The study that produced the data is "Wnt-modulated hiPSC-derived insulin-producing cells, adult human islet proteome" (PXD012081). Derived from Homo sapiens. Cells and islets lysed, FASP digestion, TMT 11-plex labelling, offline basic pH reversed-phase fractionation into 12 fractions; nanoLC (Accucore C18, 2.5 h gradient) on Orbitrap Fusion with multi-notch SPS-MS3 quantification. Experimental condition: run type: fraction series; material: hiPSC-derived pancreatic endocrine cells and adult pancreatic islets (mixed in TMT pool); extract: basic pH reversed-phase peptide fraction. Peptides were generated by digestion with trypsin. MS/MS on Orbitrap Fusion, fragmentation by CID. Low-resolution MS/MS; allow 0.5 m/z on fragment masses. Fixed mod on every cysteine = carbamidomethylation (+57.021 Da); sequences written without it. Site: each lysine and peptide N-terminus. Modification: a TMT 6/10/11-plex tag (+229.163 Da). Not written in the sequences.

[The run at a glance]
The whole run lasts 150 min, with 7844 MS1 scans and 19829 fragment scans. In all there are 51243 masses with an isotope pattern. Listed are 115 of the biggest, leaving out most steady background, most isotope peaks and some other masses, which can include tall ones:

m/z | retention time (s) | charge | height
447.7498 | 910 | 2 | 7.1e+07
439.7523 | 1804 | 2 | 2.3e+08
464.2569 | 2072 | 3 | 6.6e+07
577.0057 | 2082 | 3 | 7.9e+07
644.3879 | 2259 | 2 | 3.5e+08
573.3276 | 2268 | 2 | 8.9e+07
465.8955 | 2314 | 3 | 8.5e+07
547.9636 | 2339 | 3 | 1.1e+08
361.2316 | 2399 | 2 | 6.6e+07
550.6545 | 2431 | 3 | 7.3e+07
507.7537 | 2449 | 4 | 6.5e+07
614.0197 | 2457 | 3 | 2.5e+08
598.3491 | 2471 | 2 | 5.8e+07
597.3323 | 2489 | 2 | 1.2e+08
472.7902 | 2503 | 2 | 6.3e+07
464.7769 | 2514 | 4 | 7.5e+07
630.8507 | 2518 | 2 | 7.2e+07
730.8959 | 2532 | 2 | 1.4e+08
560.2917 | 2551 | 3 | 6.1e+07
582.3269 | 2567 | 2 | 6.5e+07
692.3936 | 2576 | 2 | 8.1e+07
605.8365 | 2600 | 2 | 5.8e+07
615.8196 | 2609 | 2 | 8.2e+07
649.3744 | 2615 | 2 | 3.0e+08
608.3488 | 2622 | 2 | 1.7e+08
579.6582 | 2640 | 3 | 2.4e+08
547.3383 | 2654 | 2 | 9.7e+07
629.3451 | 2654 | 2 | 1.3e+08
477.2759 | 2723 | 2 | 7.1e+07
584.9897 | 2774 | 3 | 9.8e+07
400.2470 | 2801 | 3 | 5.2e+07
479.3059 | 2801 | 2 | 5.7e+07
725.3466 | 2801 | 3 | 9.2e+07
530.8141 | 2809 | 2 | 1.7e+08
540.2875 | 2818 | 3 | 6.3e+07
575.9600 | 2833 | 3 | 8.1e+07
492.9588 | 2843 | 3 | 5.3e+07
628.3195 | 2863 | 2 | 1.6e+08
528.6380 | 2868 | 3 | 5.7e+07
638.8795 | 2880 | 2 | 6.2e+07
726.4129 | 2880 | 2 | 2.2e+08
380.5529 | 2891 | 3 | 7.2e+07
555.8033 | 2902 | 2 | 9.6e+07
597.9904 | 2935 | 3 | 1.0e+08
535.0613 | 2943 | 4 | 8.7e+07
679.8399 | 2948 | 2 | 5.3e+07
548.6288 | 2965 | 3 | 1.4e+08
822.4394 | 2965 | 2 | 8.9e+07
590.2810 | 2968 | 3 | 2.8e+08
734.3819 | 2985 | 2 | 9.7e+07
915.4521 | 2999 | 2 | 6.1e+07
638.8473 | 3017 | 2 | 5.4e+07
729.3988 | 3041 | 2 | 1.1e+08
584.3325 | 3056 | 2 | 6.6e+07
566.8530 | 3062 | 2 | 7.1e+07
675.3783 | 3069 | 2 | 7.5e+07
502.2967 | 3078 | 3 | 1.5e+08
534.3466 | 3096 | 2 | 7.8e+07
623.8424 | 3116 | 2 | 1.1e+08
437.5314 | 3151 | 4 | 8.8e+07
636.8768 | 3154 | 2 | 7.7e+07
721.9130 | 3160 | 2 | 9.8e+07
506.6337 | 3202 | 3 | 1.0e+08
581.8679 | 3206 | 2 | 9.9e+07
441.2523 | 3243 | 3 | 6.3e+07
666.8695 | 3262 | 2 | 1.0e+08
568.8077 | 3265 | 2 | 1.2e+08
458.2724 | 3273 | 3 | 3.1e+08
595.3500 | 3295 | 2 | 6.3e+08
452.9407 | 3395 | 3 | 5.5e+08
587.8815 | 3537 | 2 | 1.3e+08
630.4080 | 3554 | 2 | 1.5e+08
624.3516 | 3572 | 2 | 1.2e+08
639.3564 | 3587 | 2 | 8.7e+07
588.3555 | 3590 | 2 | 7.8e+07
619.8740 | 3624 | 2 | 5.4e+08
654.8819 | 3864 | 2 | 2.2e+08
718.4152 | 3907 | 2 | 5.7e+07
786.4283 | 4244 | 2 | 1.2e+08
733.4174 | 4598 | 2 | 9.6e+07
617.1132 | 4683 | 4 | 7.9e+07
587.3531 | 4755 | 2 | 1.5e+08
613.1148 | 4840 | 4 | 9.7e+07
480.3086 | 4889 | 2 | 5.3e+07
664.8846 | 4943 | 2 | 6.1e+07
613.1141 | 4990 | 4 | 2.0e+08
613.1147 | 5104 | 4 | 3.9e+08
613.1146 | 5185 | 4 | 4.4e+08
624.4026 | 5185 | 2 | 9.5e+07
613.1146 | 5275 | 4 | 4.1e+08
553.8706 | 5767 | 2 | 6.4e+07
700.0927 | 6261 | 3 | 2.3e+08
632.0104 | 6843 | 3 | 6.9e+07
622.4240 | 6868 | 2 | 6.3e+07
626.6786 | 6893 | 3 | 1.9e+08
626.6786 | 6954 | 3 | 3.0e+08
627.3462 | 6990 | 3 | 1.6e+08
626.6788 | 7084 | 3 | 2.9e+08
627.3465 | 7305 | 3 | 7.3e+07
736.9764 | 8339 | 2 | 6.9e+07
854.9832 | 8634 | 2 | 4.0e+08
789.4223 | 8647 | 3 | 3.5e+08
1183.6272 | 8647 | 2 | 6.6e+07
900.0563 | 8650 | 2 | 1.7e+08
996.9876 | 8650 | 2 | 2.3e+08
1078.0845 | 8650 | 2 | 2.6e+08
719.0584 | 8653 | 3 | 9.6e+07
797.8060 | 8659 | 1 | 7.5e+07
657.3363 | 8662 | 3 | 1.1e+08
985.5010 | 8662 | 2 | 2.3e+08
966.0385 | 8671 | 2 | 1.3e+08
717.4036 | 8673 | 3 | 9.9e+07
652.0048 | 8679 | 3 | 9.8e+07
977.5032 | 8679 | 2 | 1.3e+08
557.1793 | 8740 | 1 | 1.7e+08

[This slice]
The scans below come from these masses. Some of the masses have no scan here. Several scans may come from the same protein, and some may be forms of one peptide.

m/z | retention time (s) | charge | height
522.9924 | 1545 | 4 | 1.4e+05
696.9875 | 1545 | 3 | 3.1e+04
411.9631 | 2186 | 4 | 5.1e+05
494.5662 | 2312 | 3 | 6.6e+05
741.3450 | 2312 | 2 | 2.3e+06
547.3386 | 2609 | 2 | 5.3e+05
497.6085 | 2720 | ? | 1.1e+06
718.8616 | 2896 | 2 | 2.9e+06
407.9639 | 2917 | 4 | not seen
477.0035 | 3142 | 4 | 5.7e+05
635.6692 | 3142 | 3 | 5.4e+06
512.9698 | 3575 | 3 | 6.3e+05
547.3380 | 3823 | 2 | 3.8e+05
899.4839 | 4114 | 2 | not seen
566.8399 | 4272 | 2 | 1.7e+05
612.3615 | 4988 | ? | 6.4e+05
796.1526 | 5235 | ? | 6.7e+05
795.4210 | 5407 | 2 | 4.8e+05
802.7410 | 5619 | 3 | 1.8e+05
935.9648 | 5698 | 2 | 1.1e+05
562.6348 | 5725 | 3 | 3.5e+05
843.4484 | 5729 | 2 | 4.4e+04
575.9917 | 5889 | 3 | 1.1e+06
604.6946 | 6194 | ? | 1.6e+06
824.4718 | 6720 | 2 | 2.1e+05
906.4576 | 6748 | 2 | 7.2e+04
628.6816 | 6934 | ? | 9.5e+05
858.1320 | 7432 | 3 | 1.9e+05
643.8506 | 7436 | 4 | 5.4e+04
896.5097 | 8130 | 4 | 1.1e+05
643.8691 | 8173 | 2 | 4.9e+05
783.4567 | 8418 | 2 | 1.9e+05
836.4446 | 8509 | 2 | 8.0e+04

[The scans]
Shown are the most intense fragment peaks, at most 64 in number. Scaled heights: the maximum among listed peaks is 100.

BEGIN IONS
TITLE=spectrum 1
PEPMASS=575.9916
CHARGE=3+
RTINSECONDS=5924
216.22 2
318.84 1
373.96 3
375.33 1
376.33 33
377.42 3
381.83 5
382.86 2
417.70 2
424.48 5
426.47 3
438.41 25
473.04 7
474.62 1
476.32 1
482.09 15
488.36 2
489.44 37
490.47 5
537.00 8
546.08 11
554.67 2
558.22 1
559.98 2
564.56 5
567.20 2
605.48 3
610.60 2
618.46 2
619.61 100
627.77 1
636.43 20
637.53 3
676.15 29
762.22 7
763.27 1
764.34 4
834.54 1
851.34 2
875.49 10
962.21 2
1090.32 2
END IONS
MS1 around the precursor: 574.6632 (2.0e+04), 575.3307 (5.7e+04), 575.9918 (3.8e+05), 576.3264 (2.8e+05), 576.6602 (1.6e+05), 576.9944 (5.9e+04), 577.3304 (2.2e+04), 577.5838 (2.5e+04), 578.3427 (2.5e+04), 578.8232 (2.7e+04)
Top hit: QM[Oxidation]EQISQFLK
Estimated probability: 0.99
Annotated peaks:
376.33: y1
377.42: y1 isotope
426.47: y5++
438.41: b5++
482.09: b6++
489.44: y2
490.47: y2 isotope
537.00: b7-H2O++
546.08: b7++
619.61: b8++
636.43: y3
637.53: y3 isotope
676.15: b9++ or y9-H2O++
875.49: b5

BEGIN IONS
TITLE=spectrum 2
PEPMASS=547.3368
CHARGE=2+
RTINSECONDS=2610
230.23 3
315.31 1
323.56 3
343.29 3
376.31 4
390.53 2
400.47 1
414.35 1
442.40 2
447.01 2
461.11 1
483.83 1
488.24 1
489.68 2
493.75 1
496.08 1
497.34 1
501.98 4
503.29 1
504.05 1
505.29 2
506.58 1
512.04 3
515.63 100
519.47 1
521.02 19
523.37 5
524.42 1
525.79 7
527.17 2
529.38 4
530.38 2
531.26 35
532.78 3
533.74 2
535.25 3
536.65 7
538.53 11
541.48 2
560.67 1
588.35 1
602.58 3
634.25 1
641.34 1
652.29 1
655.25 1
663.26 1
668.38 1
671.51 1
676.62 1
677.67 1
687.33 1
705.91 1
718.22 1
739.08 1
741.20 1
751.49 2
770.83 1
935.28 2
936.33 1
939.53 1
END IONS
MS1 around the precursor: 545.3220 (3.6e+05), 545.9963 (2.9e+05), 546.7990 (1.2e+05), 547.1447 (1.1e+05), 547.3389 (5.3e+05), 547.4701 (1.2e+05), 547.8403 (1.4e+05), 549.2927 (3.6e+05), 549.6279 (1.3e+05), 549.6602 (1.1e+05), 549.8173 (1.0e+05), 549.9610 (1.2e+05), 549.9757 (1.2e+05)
Top hit: unidentified

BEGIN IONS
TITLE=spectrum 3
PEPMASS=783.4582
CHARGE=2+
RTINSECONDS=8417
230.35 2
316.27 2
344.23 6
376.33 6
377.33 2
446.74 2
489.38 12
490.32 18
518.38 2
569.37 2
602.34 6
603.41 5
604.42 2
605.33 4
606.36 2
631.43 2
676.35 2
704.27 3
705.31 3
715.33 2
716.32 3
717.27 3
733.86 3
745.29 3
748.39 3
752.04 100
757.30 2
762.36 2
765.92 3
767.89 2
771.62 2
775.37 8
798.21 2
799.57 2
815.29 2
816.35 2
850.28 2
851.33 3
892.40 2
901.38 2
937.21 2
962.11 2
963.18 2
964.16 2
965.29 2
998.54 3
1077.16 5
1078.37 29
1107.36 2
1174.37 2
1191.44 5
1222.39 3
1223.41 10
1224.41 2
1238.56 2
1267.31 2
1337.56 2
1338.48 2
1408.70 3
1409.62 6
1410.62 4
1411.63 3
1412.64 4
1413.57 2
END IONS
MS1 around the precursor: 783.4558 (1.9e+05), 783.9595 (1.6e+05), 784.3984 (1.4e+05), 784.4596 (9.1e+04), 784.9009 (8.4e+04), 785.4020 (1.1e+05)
Top hit: NPQFVFDIK
Estimated probability: 0.99
Annotated peaks:
316.27: a1
344.23: b1
376.33: y1
377.33: y1 isotope
489.38: y2
490.32: y6-H2O++
569.37: b3
716.32: b4
775.37: prec-NH3++

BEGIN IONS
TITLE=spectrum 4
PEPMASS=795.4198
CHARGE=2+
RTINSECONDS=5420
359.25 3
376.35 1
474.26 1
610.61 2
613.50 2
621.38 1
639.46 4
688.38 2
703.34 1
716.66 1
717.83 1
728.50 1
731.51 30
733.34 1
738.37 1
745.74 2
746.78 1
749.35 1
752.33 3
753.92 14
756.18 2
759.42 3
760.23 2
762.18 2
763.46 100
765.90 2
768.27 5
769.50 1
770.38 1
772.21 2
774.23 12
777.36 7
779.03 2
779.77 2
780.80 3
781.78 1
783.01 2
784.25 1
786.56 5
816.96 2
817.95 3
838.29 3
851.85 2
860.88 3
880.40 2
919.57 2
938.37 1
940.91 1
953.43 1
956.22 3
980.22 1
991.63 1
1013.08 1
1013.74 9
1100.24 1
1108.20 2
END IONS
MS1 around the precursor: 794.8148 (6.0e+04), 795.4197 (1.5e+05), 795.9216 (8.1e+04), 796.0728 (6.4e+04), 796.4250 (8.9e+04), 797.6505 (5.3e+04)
Top hit: M[Oxidation]IFDVESM[Oxidation]K
Estimated probability: 0.90
Annotated peaks:
359.25: y1-NH3
752.33: b4
786.56: prec-H2O++
838.29: y5

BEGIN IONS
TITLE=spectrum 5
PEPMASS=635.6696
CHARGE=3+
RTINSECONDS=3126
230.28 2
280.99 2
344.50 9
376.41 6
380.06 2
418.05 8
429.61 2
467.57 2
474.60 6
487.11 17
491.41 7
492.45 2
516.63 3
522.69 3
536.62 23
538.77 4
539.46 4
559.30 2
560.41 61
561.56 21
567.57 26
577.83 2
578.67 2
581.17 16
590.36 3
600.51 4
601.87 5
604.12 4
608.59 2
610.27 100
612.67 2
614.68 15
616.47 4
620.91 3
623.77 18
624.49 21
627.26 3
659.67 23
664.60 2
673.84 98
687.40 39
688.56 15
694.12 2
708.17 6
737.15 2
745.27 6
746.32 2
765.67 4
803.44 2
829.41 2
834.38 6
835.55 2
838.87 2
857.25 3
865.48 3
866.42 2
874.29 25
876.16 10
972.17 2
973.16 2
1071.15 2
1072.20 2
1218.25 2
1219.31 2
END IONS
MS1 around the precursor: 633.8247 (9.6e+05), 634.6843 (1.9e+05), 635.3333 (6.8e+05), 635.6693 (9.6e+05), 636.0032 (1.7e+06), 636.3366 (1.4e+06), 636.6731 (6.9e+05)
Top hit: NHGGYVDVM[Oxidation]PVDK
Estimated probability: 0.99
Annotated peaks:
344.50: y4++ or b1
376.41: y1
418.05: y5++
429.61: b6++
487.11: b7++
491.41: y2
492.45: y2 isotope
536.62: b8++
590.36: y3
610.27: b9++
687.40: y4
688.56: y4 isotope
708.17: b11++
765.67: b12++
834.38: y5
835.55: y5 isotope

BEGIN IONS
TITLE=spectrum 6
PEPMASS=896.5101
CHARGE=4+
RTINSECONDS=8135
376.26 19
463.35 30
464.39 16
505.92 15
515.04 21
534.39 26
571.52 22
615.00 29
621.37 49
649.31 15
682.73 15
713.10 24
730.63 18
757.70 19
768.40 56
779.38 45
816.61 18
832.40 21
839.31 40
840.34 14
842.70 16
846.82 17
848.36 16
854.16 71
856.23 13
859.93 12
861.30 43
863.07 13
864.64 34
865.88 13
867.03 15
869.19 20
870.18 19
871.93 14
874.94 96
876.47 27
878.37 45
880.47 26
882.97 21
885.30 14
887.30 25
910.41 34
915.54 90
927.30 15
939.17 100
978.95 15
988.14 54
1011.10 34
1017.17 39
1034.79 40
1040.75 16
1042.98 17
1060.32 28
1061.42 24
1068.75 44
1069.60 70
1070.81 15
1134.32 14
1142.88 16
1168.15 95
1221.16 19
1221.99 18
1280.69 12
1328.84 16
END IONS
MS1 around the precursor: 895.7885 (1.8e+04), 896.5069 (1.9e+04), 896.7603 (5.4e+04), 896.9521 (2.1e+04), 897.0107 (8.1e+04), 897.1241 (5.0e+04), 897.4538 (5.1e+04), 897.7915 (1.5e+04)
Top hit: KGAIVTISSGSCCKPTPQLAAFSASK
Estimated probability: 0.99
Annotated peaks:
376.26: y1
463.35: y2
515.04: b6++
534.39: y3
571.52: b7++
615.00: b8++
621.37: y4
730.63: b11++
768.40: y5
779.38: b16+++
839.31: y6
840.34: y6 isotope
854.16: b18+++
910.41: y7
915.54: b20+++
939.17: b21+++
1060.32: b14-H2O++
1069.60: b14++
1168.15: b16++
1280.69: b18++

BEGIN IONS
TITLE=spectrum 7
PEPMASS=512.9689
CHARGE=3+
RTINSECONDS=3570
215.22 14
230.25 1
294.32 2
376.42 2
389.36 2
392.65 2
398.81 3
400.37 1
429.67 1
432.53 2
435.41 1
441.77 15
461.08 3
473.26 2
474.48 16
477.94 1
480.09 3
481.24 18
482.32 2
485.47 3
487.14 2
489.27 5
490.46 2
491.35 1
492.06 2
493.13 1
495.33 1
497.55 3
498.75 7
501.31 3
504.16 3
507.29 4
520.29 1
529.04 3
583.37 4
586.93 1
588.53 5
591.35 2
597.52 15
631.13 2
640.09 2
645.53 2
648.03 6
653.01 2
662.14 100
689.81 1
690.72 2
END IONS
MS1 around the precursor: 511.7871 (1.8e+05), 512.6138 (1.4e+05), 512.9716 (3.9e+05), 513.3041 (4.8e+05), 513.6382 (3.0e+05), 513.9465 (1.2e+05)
Top hit: KPVWSHEPV
Estimated probability: 0.85
Alternatives: something unlisted (confidence 0.15)
Annotated peaks:
215.22: y2
441.77: b7+++
481.24: y4
482.32: y4 isotope
485.47: b4++
529.04: b5++
597.52: b6++
662.14: b7++

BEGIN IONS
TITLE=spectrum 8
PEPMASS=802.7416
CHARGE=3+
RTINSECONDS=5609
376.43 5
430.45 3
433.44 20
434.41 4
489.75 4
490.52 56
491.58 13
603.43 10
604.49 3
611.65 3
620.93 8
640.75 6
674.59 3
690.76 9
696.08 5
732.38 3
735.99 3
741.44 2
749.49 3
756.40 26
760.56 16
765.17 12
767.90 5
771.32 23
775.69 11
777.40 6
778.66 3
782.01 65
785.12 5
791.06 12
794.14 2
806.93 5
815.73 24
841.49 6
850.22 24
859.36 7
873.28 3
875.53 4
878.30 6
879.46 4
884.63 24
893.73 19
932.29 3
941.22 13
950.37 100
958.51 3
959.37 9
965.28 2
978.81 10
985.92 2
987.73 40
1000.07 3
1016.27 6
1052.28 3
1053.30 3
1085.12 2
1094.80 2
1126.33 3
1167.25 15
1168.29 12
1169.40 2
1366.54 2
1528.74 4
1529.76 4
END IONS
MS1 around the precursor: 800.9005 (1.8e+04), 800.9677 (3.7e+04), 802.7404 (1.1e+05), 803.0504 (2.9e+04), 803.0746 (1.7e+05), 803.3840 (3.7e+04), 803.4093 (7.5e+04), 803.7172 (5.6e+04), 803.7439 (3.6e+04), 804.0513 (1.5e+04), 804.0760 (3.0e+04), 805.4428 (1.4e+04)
Top hit: YLQDDTSDPTYTSSLGGK
Estimated probability: 0.99
Annotated peaks:
376.43: y1
433.44: y2
434.41: y2 isotope
490.52: y3
491.58: y3 isotope
603.43: y4
604.49: y4 isotope
674.59: b10-H2O++
690.76: y5
749.49: b4
760.56: y6-NH3
765.17: b11++
777.40: y6
815.73: b12++
850.22: b13-H2O++
893.73: b14-H2O++
959.37: b15++
978.81: b16-H2O++
987.73: b16++
1016.27: b17++
1528.74: b11
1529.76: b11 isotope

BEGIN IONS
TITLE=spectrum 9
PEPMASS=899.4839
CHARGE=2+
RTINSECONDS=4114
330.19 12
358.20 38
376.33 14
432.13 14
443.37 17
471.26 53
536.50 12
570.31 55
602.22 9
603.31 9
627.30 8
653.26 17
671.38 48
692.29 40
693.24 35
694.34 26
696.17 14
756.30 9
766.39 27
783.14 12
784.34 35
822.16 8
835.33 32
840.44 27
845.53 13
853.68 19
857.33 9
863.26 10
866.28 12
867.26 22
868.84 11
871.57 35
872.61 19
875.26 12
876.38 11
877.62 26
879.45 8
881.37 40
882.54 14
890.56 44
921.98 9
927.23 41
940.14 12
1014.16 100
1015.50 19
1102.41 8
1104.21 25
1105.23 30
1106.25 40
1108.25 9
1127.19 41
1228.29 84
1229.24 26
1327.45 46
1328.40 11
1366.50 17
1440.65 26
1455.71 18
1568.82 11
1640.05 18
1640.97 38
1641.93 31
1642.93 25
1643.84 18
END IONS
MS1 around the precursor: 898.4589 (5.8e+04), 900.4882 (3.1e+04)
Top hit: GAIVTISSGSCCK
Estimated probability: 0.99
Annotated peaks:
330.19: a2
358.20: b2
376.33: y1
443.37: a3
471.26: b3
570.31: b4
653.26: b5-H2O
671.38: b5
696.17: y3
766.39: b6-H2O
783.14: y4
784.34: b6
840.44: y5
871.57: b7
872.61: b7 isotope
890.56: prec-H2O++
927.23: y6
1014.16: y7
1015.50: b9
1102.41: b10
1127.19: y8
1228.29: y9
1229.24: y9 isotope
1327.45: y10
1328.40: y10 isotope
1440.65: y11

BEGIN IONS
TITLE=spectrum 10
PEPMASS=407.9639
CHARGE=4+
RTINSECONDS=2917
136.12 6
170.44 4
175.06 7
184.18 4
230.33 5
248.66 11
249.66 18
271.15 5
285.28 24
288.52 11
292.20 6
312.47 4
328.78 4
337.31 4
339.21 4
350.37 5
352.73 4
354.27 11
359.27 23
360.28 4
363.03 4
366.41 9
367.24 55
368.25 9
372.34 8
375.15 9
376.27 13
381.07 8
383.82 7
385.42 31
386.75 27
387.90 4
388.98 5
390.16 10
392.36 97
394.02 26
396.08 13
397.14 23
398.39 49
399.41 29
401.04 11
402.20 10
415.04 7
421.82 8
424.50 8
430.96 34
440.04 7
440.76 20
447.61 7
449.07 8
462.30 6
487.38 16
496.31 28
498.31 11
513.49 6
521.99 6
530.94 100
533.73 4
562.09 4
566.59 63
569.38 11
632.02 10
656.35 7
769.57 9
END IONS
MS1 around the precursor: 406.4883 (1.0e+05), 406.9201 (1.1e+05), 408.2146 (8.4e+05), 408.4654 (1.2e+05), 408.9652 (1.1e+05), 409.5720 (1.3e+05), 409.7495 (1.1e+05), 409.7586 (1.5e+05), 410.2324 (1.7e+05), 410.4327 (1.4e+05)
Top hit: HMAYQLCHALR
Estimated probability: 0.99
Annotated peaks:
136.12: Y immonium
175.06: y1
184.18: b1++
248.66: y4++
249.66: b2++
285.28: b3++
328.78: y5++
339.21: a1
359.27: y3
360.28: y3 isotope
367.24: b1
368.25: b1 isotope
385.42: y6++
421.82: b5-H2O++ or y10+++
424.50: b8+++
430.96: b5++
487.38: b6++
496.31: y4
498.31: b2
530.94: y8++
566.59: y9++
569.38: b3
632.02: y10++
656.35: y5
769.57: y6

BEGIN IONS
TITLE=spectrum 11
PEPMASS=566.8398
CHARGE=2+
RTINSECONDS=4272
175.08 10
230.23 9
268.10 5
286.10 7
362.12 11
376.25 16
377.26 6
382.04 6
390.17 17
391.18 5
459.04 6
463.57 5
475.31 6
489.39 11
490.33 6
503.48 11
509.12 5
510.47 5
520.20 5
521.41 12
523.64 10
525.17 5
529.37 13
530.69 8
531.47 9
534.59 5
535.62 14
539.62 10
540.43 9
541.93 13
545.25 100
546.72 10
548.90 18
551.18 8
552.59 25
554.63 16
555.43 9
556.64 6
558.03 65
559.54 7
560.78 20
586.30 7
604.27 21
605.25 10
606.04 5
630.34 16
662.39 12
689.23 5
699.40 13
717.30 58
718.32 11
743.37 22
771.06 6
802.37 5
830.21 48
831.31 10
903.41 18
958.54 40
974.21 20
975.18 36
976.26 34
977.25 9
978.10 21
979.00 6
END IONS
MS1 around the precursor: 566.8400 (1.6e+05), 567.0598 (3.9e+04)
Top hit: CLTLLQR
Estimated probability: 0.99
Annotated peaks:
175.08: y1
286.10: y2-NH3
362.12: a1
390.17: b1
391.18: b1 isotope
475.31: a2
529.37: y4
558.03: prec-H2O++
586.30: b3-H2O
604.27: b3
605.25: b3 isotope
630.34: y5
699.40: b4-H2O
717.30: b4
718.32: b4 isotope
743.37: y6
802.37: a5
958.54: b6

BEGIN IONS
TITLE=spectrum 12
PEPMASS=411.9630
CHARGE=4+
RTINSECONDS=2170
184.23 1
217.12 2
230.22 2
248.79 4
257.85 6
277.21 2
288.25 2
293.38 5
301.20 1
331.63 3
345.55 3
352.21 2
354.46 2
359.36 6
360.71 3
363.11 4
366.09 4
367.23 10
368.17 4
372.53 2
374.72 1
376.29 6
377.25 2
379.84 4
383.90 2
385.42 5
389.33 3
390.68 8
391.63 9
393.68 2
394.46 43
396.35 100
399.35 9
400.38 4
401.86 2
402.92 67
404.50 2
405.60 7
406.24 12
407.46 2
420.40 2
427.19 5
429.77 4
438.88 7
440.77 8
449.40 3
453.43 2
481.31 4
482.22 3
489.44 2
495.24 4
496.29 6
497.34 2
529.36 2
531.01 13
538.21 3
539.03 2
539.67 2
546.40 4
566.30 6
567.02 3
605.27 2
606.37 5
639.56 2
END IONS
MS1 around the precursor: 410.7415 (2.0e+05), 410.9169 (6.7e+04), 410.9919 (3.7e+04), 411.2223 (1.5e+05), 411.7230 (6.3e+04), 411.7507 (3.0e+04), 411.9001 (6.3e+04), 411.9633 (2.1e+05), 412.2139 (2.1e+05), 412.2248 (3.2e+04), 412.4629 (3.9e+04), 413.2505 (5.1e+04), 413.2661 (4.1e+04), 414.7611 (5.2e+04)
Relative to scan 10, this peptide measures about 16.00 Da heavier. The peaks in common include scan 10's b1, y3 and y8++.
Top hit: HM[Oxidation]AYQLCHALR
Estimated probability: 0.99
Annotated peaks:
359.36: y3
367.23: b1
531.01: y8++

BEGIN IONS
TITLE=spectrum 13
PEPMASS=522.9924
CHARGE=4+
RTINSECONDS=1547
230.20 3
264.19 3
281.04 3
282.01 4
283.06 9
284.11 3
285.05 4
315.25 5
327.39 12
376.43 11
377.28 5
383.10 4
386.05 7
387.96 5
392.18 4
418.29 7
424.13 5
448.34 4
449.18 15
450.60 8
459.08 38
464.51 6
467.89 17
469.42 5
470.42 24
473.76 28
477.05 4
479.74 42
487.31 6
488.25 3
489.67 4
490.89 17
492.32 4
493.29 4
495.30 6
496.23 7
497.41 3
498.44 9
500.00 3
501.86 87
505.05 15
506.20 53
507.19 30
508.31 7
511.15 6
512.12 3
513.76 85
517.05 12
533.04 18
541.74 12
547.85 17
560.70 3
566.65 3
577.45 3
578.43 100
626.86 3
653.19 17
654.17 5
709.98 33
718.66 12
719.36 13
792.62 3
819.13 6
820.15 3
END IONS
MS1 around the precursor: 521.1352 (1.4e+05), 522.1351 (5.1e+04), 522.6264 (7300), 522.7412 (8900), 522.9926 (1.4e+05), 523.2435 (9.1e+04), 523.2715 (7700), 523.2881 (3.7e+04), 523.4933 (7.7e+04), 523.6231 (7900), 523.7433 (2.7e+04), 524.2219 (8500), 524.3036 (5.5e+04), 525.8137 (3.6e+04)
Top hit: HGRPCSACPPSFGGGCR
Estimated probability: 0.99
Annotated peaks:
327.39: y6++
392.18: y3
424.13: b2
449.18: y4
450.60: b10+++
467.89: y9++
479.74: b11+++
498.44: b7++
506.20: y5
547.85: y10++ or b13+++
578.43: b8++
653.19: y6
654.17: y6 isotope
709.98: b11-H2O++
718.66: b11++

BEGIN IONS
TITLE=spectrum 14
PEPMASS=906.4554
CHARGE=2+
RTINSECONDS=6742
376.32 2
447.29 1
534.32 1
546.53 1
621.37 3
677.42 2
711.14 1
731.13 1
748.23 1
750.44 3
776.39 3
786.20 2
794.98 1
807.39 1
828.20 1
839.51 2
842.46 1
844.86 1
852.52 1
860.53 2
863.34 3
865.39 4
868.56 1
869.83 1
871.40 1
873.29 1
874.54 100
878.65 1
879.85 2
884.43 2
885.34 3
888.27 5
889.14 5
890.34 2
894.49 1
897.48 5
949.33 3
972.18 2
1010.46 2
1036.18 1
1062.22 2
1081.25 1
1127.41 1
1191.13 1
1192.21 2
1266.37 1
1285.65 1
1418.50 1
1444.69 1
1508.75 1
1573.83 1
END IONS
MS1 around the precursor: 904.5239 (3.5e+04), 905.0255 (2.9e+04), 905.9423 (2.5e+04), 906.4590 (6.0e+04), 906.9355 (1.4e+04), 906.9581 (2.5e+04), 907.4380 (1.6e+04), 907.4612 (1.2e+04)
Top hit: SCSIVM[Oxidation]LTELEER
Estimated probability: 0.90
Annotated peaks:
897.48: prec-H2O++

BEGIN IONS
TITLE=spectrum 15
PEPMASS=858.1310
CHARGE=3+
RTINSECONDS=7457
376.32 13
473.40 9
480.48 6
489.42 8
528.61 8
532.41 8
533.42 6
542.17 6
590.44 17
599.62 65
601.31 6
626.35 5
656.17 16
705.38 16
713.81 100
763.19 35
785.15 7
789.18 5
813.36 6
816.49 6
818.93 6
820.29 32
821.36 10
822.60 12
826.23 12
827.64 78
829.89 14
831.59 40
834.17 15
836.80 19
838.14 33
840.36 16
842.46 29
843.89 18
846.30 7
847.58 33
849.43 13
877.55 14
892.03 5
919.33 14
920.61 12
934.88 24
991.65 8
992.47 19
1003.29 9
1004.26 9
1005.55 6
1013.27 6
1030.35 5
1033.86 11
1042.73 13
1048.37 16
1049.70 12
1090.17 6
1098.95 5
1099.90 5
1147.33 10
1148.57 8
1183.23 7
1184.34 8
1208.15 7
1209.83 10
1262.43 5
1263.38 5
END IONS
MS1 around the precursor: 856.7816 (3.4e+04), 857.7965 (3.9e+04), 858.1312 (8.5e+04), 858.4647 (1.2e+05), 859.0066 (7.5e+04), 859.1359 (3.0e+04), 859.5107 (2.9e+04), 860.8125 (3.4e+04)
Top hit: KTACYDIDVEVDDTLK
Estimated probability: 0.99
Annotated peaks:
376.32: y1
590.44: y3
599.62: b6++
656.17: b7++
705.38: y4
713.81: b8++
763.19: b9++
820.29: y5
821.36: y5 isotope
827.64: y12++ or b10++
919.33: y6 or b4
992.47: b13++
1030.35: y7-H2O
1033.86: b14-NH3++ or b14-H2O++
1042.73: b14++
1048.37: y7
1098.95: b15++
1147.33: y8
1262.43: y9

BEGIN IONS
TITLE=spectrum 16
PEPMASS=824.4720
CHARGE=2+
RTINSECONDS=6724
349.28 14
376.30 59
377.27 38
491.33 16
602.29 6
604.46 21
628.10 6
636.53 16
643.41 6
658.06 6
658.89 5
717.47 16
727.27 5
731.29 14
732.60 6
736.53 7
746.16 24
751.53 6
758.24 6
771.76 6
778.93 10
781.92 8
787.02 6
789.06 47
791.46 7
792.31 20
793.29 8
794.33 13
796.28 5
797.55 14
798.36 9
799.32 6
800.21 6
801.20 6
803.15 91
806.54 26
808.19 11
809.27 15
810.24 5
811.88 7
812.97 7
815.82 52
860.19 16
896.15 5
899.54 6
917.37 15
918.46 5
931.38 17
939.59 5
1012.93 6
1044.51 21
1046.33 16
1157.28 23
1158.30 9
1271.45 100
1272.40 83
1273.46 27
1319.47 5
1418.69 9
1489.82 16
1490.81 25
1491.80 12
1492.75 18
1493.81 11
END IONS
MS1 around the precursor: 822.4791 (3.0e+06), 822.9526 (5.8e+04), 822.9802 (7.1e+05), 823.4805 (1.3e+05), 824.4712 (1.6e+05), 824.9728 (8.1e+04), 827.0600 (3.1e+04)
Top hit: FPQEEAIIDK
Estimated probability: 0.99
Annotated peaks:
349.28: a1
376.30: y1
491.33: y2
602.29: b3
604.46: y3
636.53: y9++
717.47: y4
731.29: b4
815.82: prec-H2O++
860.19: b5
899.54: y6-H2O
917.37: y6
918.46: y6 isotope
931.38: b6
1044.51: b7
1046.33: y7
1271.45: y9
1272.40: y9 isotope

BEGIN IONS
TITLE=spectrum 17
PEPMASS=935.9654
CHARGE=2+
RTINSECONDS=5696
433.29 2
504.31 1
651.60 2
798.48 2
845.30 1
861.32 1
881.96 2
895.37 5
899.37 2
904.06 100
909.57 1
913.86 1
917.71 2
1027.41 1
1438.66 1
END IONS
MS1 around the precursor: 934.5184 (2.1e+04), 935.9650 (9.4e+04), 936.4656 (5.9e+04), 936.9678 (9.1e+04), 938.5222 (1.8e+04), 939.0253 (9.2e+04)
Top hit: SM[Oxidation]CGYQTFFAGK
Estimated probability: 0.90
Annotated peaks:
433.29: y2
504.31: y3
798.48: y5
1438.66: b10

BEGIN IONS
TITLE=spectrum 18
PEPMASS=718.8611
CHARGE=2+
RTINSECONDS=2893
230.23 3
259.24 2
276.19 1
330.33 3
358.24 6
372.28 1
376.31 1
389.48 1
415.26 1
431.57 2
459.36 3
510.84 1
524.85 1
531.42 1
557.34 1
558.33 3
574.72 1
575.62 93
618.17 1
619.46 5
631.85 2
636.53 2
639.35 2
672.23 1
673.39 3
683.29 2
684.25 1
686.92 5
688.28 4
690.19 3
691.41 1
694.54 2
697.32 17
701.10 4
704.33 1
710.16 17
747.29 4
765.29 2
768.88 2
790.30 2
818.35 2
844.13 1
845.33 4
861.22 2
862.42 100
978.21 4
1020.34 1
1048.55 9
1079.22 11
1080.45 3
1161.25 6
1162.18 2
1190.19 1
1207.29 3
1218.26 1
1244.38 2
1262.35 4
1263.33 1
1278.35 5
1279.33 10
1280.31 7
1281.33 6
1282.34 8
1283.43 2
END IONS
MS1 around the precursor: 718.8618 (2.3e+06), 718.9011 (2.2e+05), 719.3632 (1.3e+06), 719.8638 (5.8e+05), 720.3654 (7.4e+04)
Top hit: QTCQDWLTR
Estimated probability: 0.99
Annotated peaks:
330.33: a1
358.24: b1
459.36: b2
558.33: y4-NH3
575.62: y4
619.46: b3
673.39: y5-NH3
690.19: y5
747.29: b4
818.35: y6
845.33: b5-NH3
862.42: b5
978.21: y7
1048.55: b6
1079.22: y8
1262.35: b8
1263.33: b8 isotope

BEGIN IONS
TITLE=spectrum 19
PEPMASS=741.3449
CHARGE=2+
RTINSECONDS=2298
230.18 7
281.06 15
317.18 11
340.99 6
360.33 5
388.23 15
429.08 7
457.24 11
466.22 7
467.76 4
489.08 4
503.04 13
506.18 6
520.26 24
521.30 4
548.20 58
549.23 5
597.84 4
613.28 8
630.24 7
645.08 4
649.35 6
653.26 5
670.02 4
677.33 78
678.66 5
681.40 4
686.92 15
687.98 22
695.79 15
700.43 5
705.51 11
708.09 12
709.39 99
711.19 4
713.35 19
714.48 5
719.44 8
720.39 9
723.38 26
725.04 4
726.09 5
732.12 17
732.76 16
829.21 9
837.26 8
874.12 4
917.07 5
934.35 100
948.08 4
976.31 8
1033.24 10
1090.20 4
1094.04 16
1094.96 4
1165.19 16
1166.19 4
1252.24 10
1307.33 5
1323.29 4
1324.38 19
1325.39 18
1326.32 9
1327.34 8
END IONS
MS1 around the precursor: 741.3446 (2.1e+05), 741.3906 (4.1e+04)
Relative to scan 13, the neutral mass is about 607.27 Da lighter. The peaks in common include scan 13's y5, y6 and y9++.
Top hit: SACPPSFGGGCR
Estimated probability: 0.99
Annotated peaks:
317.18: b1
360.33: a2
388.23: b2
467.76: y9++
489.08: y5-NH3
506.18: y5
520.26: a3
548.20: b3
549.23: b3 isotope
653.26: y6
732.12: prec-H2O++
829.21: b6
837.26: y8
934.35: y9
976.31: b7

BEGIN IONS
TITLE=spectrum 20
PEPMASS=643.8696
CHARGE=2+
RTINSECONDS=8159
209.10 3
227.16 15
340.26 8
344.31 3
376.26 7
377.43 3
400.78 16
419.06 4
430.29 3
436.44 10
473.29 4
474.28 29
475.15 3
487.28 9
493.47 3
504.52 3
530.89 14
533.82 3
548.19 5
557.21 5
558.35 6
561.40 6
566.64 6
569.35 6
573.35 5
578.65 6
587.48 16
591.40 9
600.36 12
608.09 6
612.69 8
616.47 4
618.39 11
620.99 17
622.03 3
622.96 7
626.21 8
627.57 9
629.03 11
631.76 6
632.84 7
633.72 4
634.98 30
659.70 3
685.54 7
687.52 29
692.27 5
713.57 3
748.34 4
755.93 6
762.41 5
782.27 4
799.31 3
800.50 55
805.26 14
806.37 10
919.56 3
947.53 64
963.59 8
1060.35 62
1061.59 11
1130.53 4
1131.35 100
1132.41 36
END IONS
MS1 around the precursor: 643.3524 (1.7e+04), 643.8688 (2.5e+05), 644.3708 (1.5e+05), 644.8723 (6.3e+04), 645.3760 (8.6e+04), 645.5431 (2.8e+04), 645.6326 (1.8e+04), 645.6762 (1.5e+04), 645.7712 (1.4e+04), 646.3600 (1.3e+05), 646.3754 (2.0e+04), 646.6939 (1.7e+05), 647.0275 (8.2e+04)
Top hit: SLQELFLAH
Estimated probability: 0.99
Annotated peaks:
209.10: y2-H2O
227.16: y2
340.26: y3
430.29: b2
487.28: y4
558.35: b3
600.36: y5
634.98: prec-H2O++
687.52: b4
800.50: b5
919.56: a6
947.53: b6

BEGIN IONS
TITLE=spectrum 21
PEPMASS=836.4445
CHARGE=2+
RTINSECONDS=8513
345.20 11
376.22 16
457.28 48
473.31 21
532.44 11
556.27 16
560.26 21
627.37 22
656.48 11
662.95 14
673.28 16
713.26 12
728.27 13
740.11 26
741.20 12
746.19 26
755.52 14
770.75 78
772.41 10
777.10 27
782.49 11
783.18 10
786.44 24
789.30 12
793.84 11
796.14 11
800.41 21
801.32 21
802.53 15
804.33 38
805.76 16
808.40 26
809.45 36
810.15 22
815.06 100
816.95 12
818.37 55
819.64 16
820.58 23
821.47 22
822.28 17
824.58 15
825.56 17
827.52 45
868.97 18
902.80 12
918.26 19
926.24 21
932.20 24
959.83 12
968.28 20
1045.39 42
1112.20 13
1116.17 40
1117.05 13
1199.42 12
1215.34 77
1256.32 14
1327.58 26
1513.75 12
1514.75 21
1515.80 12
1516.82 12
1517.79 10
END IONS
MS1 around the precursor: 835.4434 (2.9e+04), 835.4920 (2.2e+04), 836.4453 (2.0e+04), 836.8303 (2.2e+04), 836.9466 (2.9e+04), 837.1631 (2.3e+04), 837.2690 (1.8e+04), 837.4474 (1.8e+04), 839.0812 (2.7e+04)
Top hit: DAGSWWLAVPGAGR
Estimated probability: 0.99
Annotated peaks:
345.20: b1
457.28: y5
473.31: b3
556.27: y6
560.26: b4
627.37: y7
728.27: b5-H2O
740.11: y8
741.20: y8 isotope
746.19: b5
827.52: prec-H2O++
926.24: y9
932.20: b6
1045.39: b7
1116.17: b8
1117.05: b8 isotope
1199.42: y11
1215.34: b9
1256.32: y12
1327.58: y13

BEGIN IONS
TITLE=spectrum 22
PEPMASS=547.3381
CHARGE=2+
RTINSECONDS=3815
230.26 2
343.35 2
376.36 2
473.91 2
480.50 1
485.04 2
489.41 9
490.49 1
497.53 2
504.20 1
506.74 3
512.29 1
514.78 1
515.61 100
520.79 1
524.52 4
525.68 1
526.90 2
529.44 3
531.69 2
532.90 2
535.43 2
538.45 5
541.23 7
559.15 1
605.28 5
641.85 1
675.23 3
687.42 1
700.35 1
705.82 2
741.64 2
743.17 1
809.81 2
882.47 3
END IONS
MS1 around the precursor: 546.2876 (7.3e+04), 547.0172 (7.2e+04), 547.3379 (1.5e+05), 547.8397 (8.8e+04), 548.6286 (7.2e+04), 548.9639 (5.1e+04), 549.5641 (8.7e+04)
Top hit: unknown

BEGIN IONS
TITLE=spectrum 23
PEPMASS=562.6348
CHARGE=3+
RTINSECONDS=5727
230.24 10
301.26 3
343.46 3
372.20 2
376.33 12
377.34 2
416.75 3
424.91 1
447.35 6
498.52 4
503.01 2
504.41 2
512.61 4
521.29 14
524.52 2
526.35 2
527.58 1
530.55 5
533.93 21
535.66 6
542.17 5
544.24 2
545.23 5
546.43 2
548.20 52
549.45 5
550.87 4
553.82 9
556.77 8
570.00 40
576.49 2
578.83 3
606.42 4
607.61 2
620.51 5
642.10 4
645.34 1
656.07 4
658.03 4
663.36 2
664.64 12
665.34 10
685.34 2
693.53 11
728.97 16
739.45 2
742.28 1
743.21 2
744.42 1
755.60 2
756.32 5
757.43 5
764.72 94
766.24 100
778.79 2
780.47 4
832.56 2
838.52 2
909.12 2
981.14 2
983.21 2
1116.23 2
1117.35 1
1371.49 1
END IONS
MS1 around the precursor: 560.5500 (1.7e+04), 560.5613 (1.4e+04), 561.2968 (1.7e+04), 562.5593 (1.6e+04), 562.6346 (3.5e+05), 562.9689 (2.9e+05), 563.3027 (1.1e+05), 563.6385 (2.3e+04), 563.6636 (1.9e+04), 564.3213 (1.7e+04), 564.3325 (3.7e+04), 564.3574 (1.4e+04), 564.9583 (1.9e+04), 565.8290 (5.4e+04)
Top hit: AAYFGVYDTAK with a sodium ion in place of a proton (+21.982 Da) (unlocalised)
Estimated probability: 0.90
Annotated peaks:
301.26: b1
343.46: y4++
376.33: y1
377.34: y1 isotope
447.35: y2
503.01: y7++
548.20: y3
556.77: prec-H2O+++
570.00: b8++
576.49: y8++
620.51: b9++
656.07: b10++
658.03: y9++
664.64: b4-H2O
665.34: b4-NH3
693.53: y10++
739.45: b5
838.52: b6

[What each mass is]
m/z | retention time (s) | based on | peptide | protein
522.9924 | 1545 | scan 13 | HGRPCSACPPSFGGGCR | CRISPLD1
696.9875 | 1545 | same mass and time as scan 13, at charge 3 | HGRPCSACPPSFGGGCR | CRISPLD1
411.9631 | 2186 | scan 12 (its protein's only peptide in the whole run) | HM[Oxidation]AYQLCHALR | CLK3 (rests on one peptide)
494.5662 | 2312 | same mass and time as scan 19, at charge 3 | SACPPSFGGGCR | CRISPLD1
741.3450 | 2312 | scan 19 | SACPPSFGGGCR | CRISPLD1
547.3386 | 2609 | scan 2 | unlabelled | -
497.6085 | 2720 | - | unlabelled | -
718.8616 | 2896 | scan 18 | QTCQDWLTR | SMG1
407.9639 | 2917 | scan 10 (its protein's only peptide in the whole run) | HMAYQLCHALR | CLK3 (rests on one peptide)
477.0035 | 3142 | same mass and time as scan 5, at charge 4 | NHGGYVDVM[Oxidation]PVDK | CRISPLD1
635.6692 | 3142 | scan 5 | NHGGYVDVM[Oxidation]PVDK | CRISPLD1
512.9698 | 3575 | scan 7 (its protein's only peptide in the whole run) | KPVWSHEPV | ECHDC3 (rests on one peptide)
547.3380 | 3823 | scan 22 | unlabelled | -
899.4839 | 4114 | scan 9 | GAIVTISSGSCCK | HSDL1
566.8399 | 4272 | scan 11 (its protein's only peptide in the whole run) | CLTLLQR | HAUS4 (rests on one peptide)
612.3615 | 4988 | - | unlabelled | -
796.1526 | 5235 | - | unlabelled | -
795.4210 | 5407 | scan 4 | M[Oxidation]IFDVESM[Oxidation]K | PARP1
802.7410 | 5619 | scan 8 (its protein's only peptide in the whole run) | YLQDDTSDPTYTSSLGGK | EPHB1 (rests on one peptide)
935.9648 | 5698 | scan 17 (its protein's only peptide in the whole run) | SM[Oxidation]CGYQTFFAGK | GNS (rests on one peptide)
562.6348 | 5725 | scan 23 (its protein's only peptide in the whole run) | AAYFGVYDTAK plus a sodium ion in place of a proton (+21.982 Da), site not determined | SLC25A4 (or a close relative) (rests on one peptide)
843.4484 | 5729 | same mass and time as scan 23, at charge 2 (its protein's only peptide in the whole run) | AAYFGVYDTAK + a sodium ion in place of a proton (+21.982 Da) (site open) | SLC25A4 (or a close relative) (rests on one peptide)
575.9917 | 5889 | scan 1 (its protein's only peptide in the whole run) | QM[Oxidation]EQISQFLK | TAGLN3 (rests on one peptide)
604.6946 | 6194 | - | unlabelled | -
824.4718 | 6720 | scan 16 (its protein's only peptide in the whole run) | FPQEEAIIDK | RETSAT (rests on one peptide)
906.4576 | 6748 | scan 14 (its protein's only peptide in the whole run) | SCSIVM[Oxidation]LTELEER | PTPRA (rests on one peptide)
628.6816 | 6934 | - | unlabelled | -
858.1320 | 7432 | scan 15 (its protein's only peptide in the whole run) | KTACYDIDVEVDDTLK | SMARCD1 (rests on one peptide)
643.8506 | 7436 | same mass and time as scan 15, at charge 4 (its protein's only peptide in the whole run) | KTACYDIDVEVDDTLK | SMARCD1 (rests on one peptide)
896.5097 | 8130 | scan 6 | KGAIVTISSGSCCKPTPQLAAFSASK | HSDL1
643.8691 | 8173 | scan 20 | SLQELFLAH | PARP1
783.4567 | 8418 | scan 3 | NPQFVFDIK | PLXNC1
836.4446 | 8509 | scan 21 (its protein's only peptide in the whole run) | DAGSWWLAVPGAGR | WHR1 (rests on one peptide)

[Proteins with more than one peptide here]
- Scans 4 and 20: 2 peptides of Poly [ADP-ribose] polymerase 1 (PARP1, P09874). These scans cover residues 468-476 and 675-683 of its 1014 residues.
- Scans 5, 13 and 19: 3 peptides of Cysteine-rich secretory protein LCCL domain-containing 1 (CRISPLD1, Q9H336). These scans cover residues 220-236 and 456-468 of its 500 residues.
- Scans 6 and 9: 2 peptides of Inactive hydroxysteroid dehydrogenase-like protein 1 (HSDL1, Q3SXM5). These scans cover residues 197-222 of its 330 residues.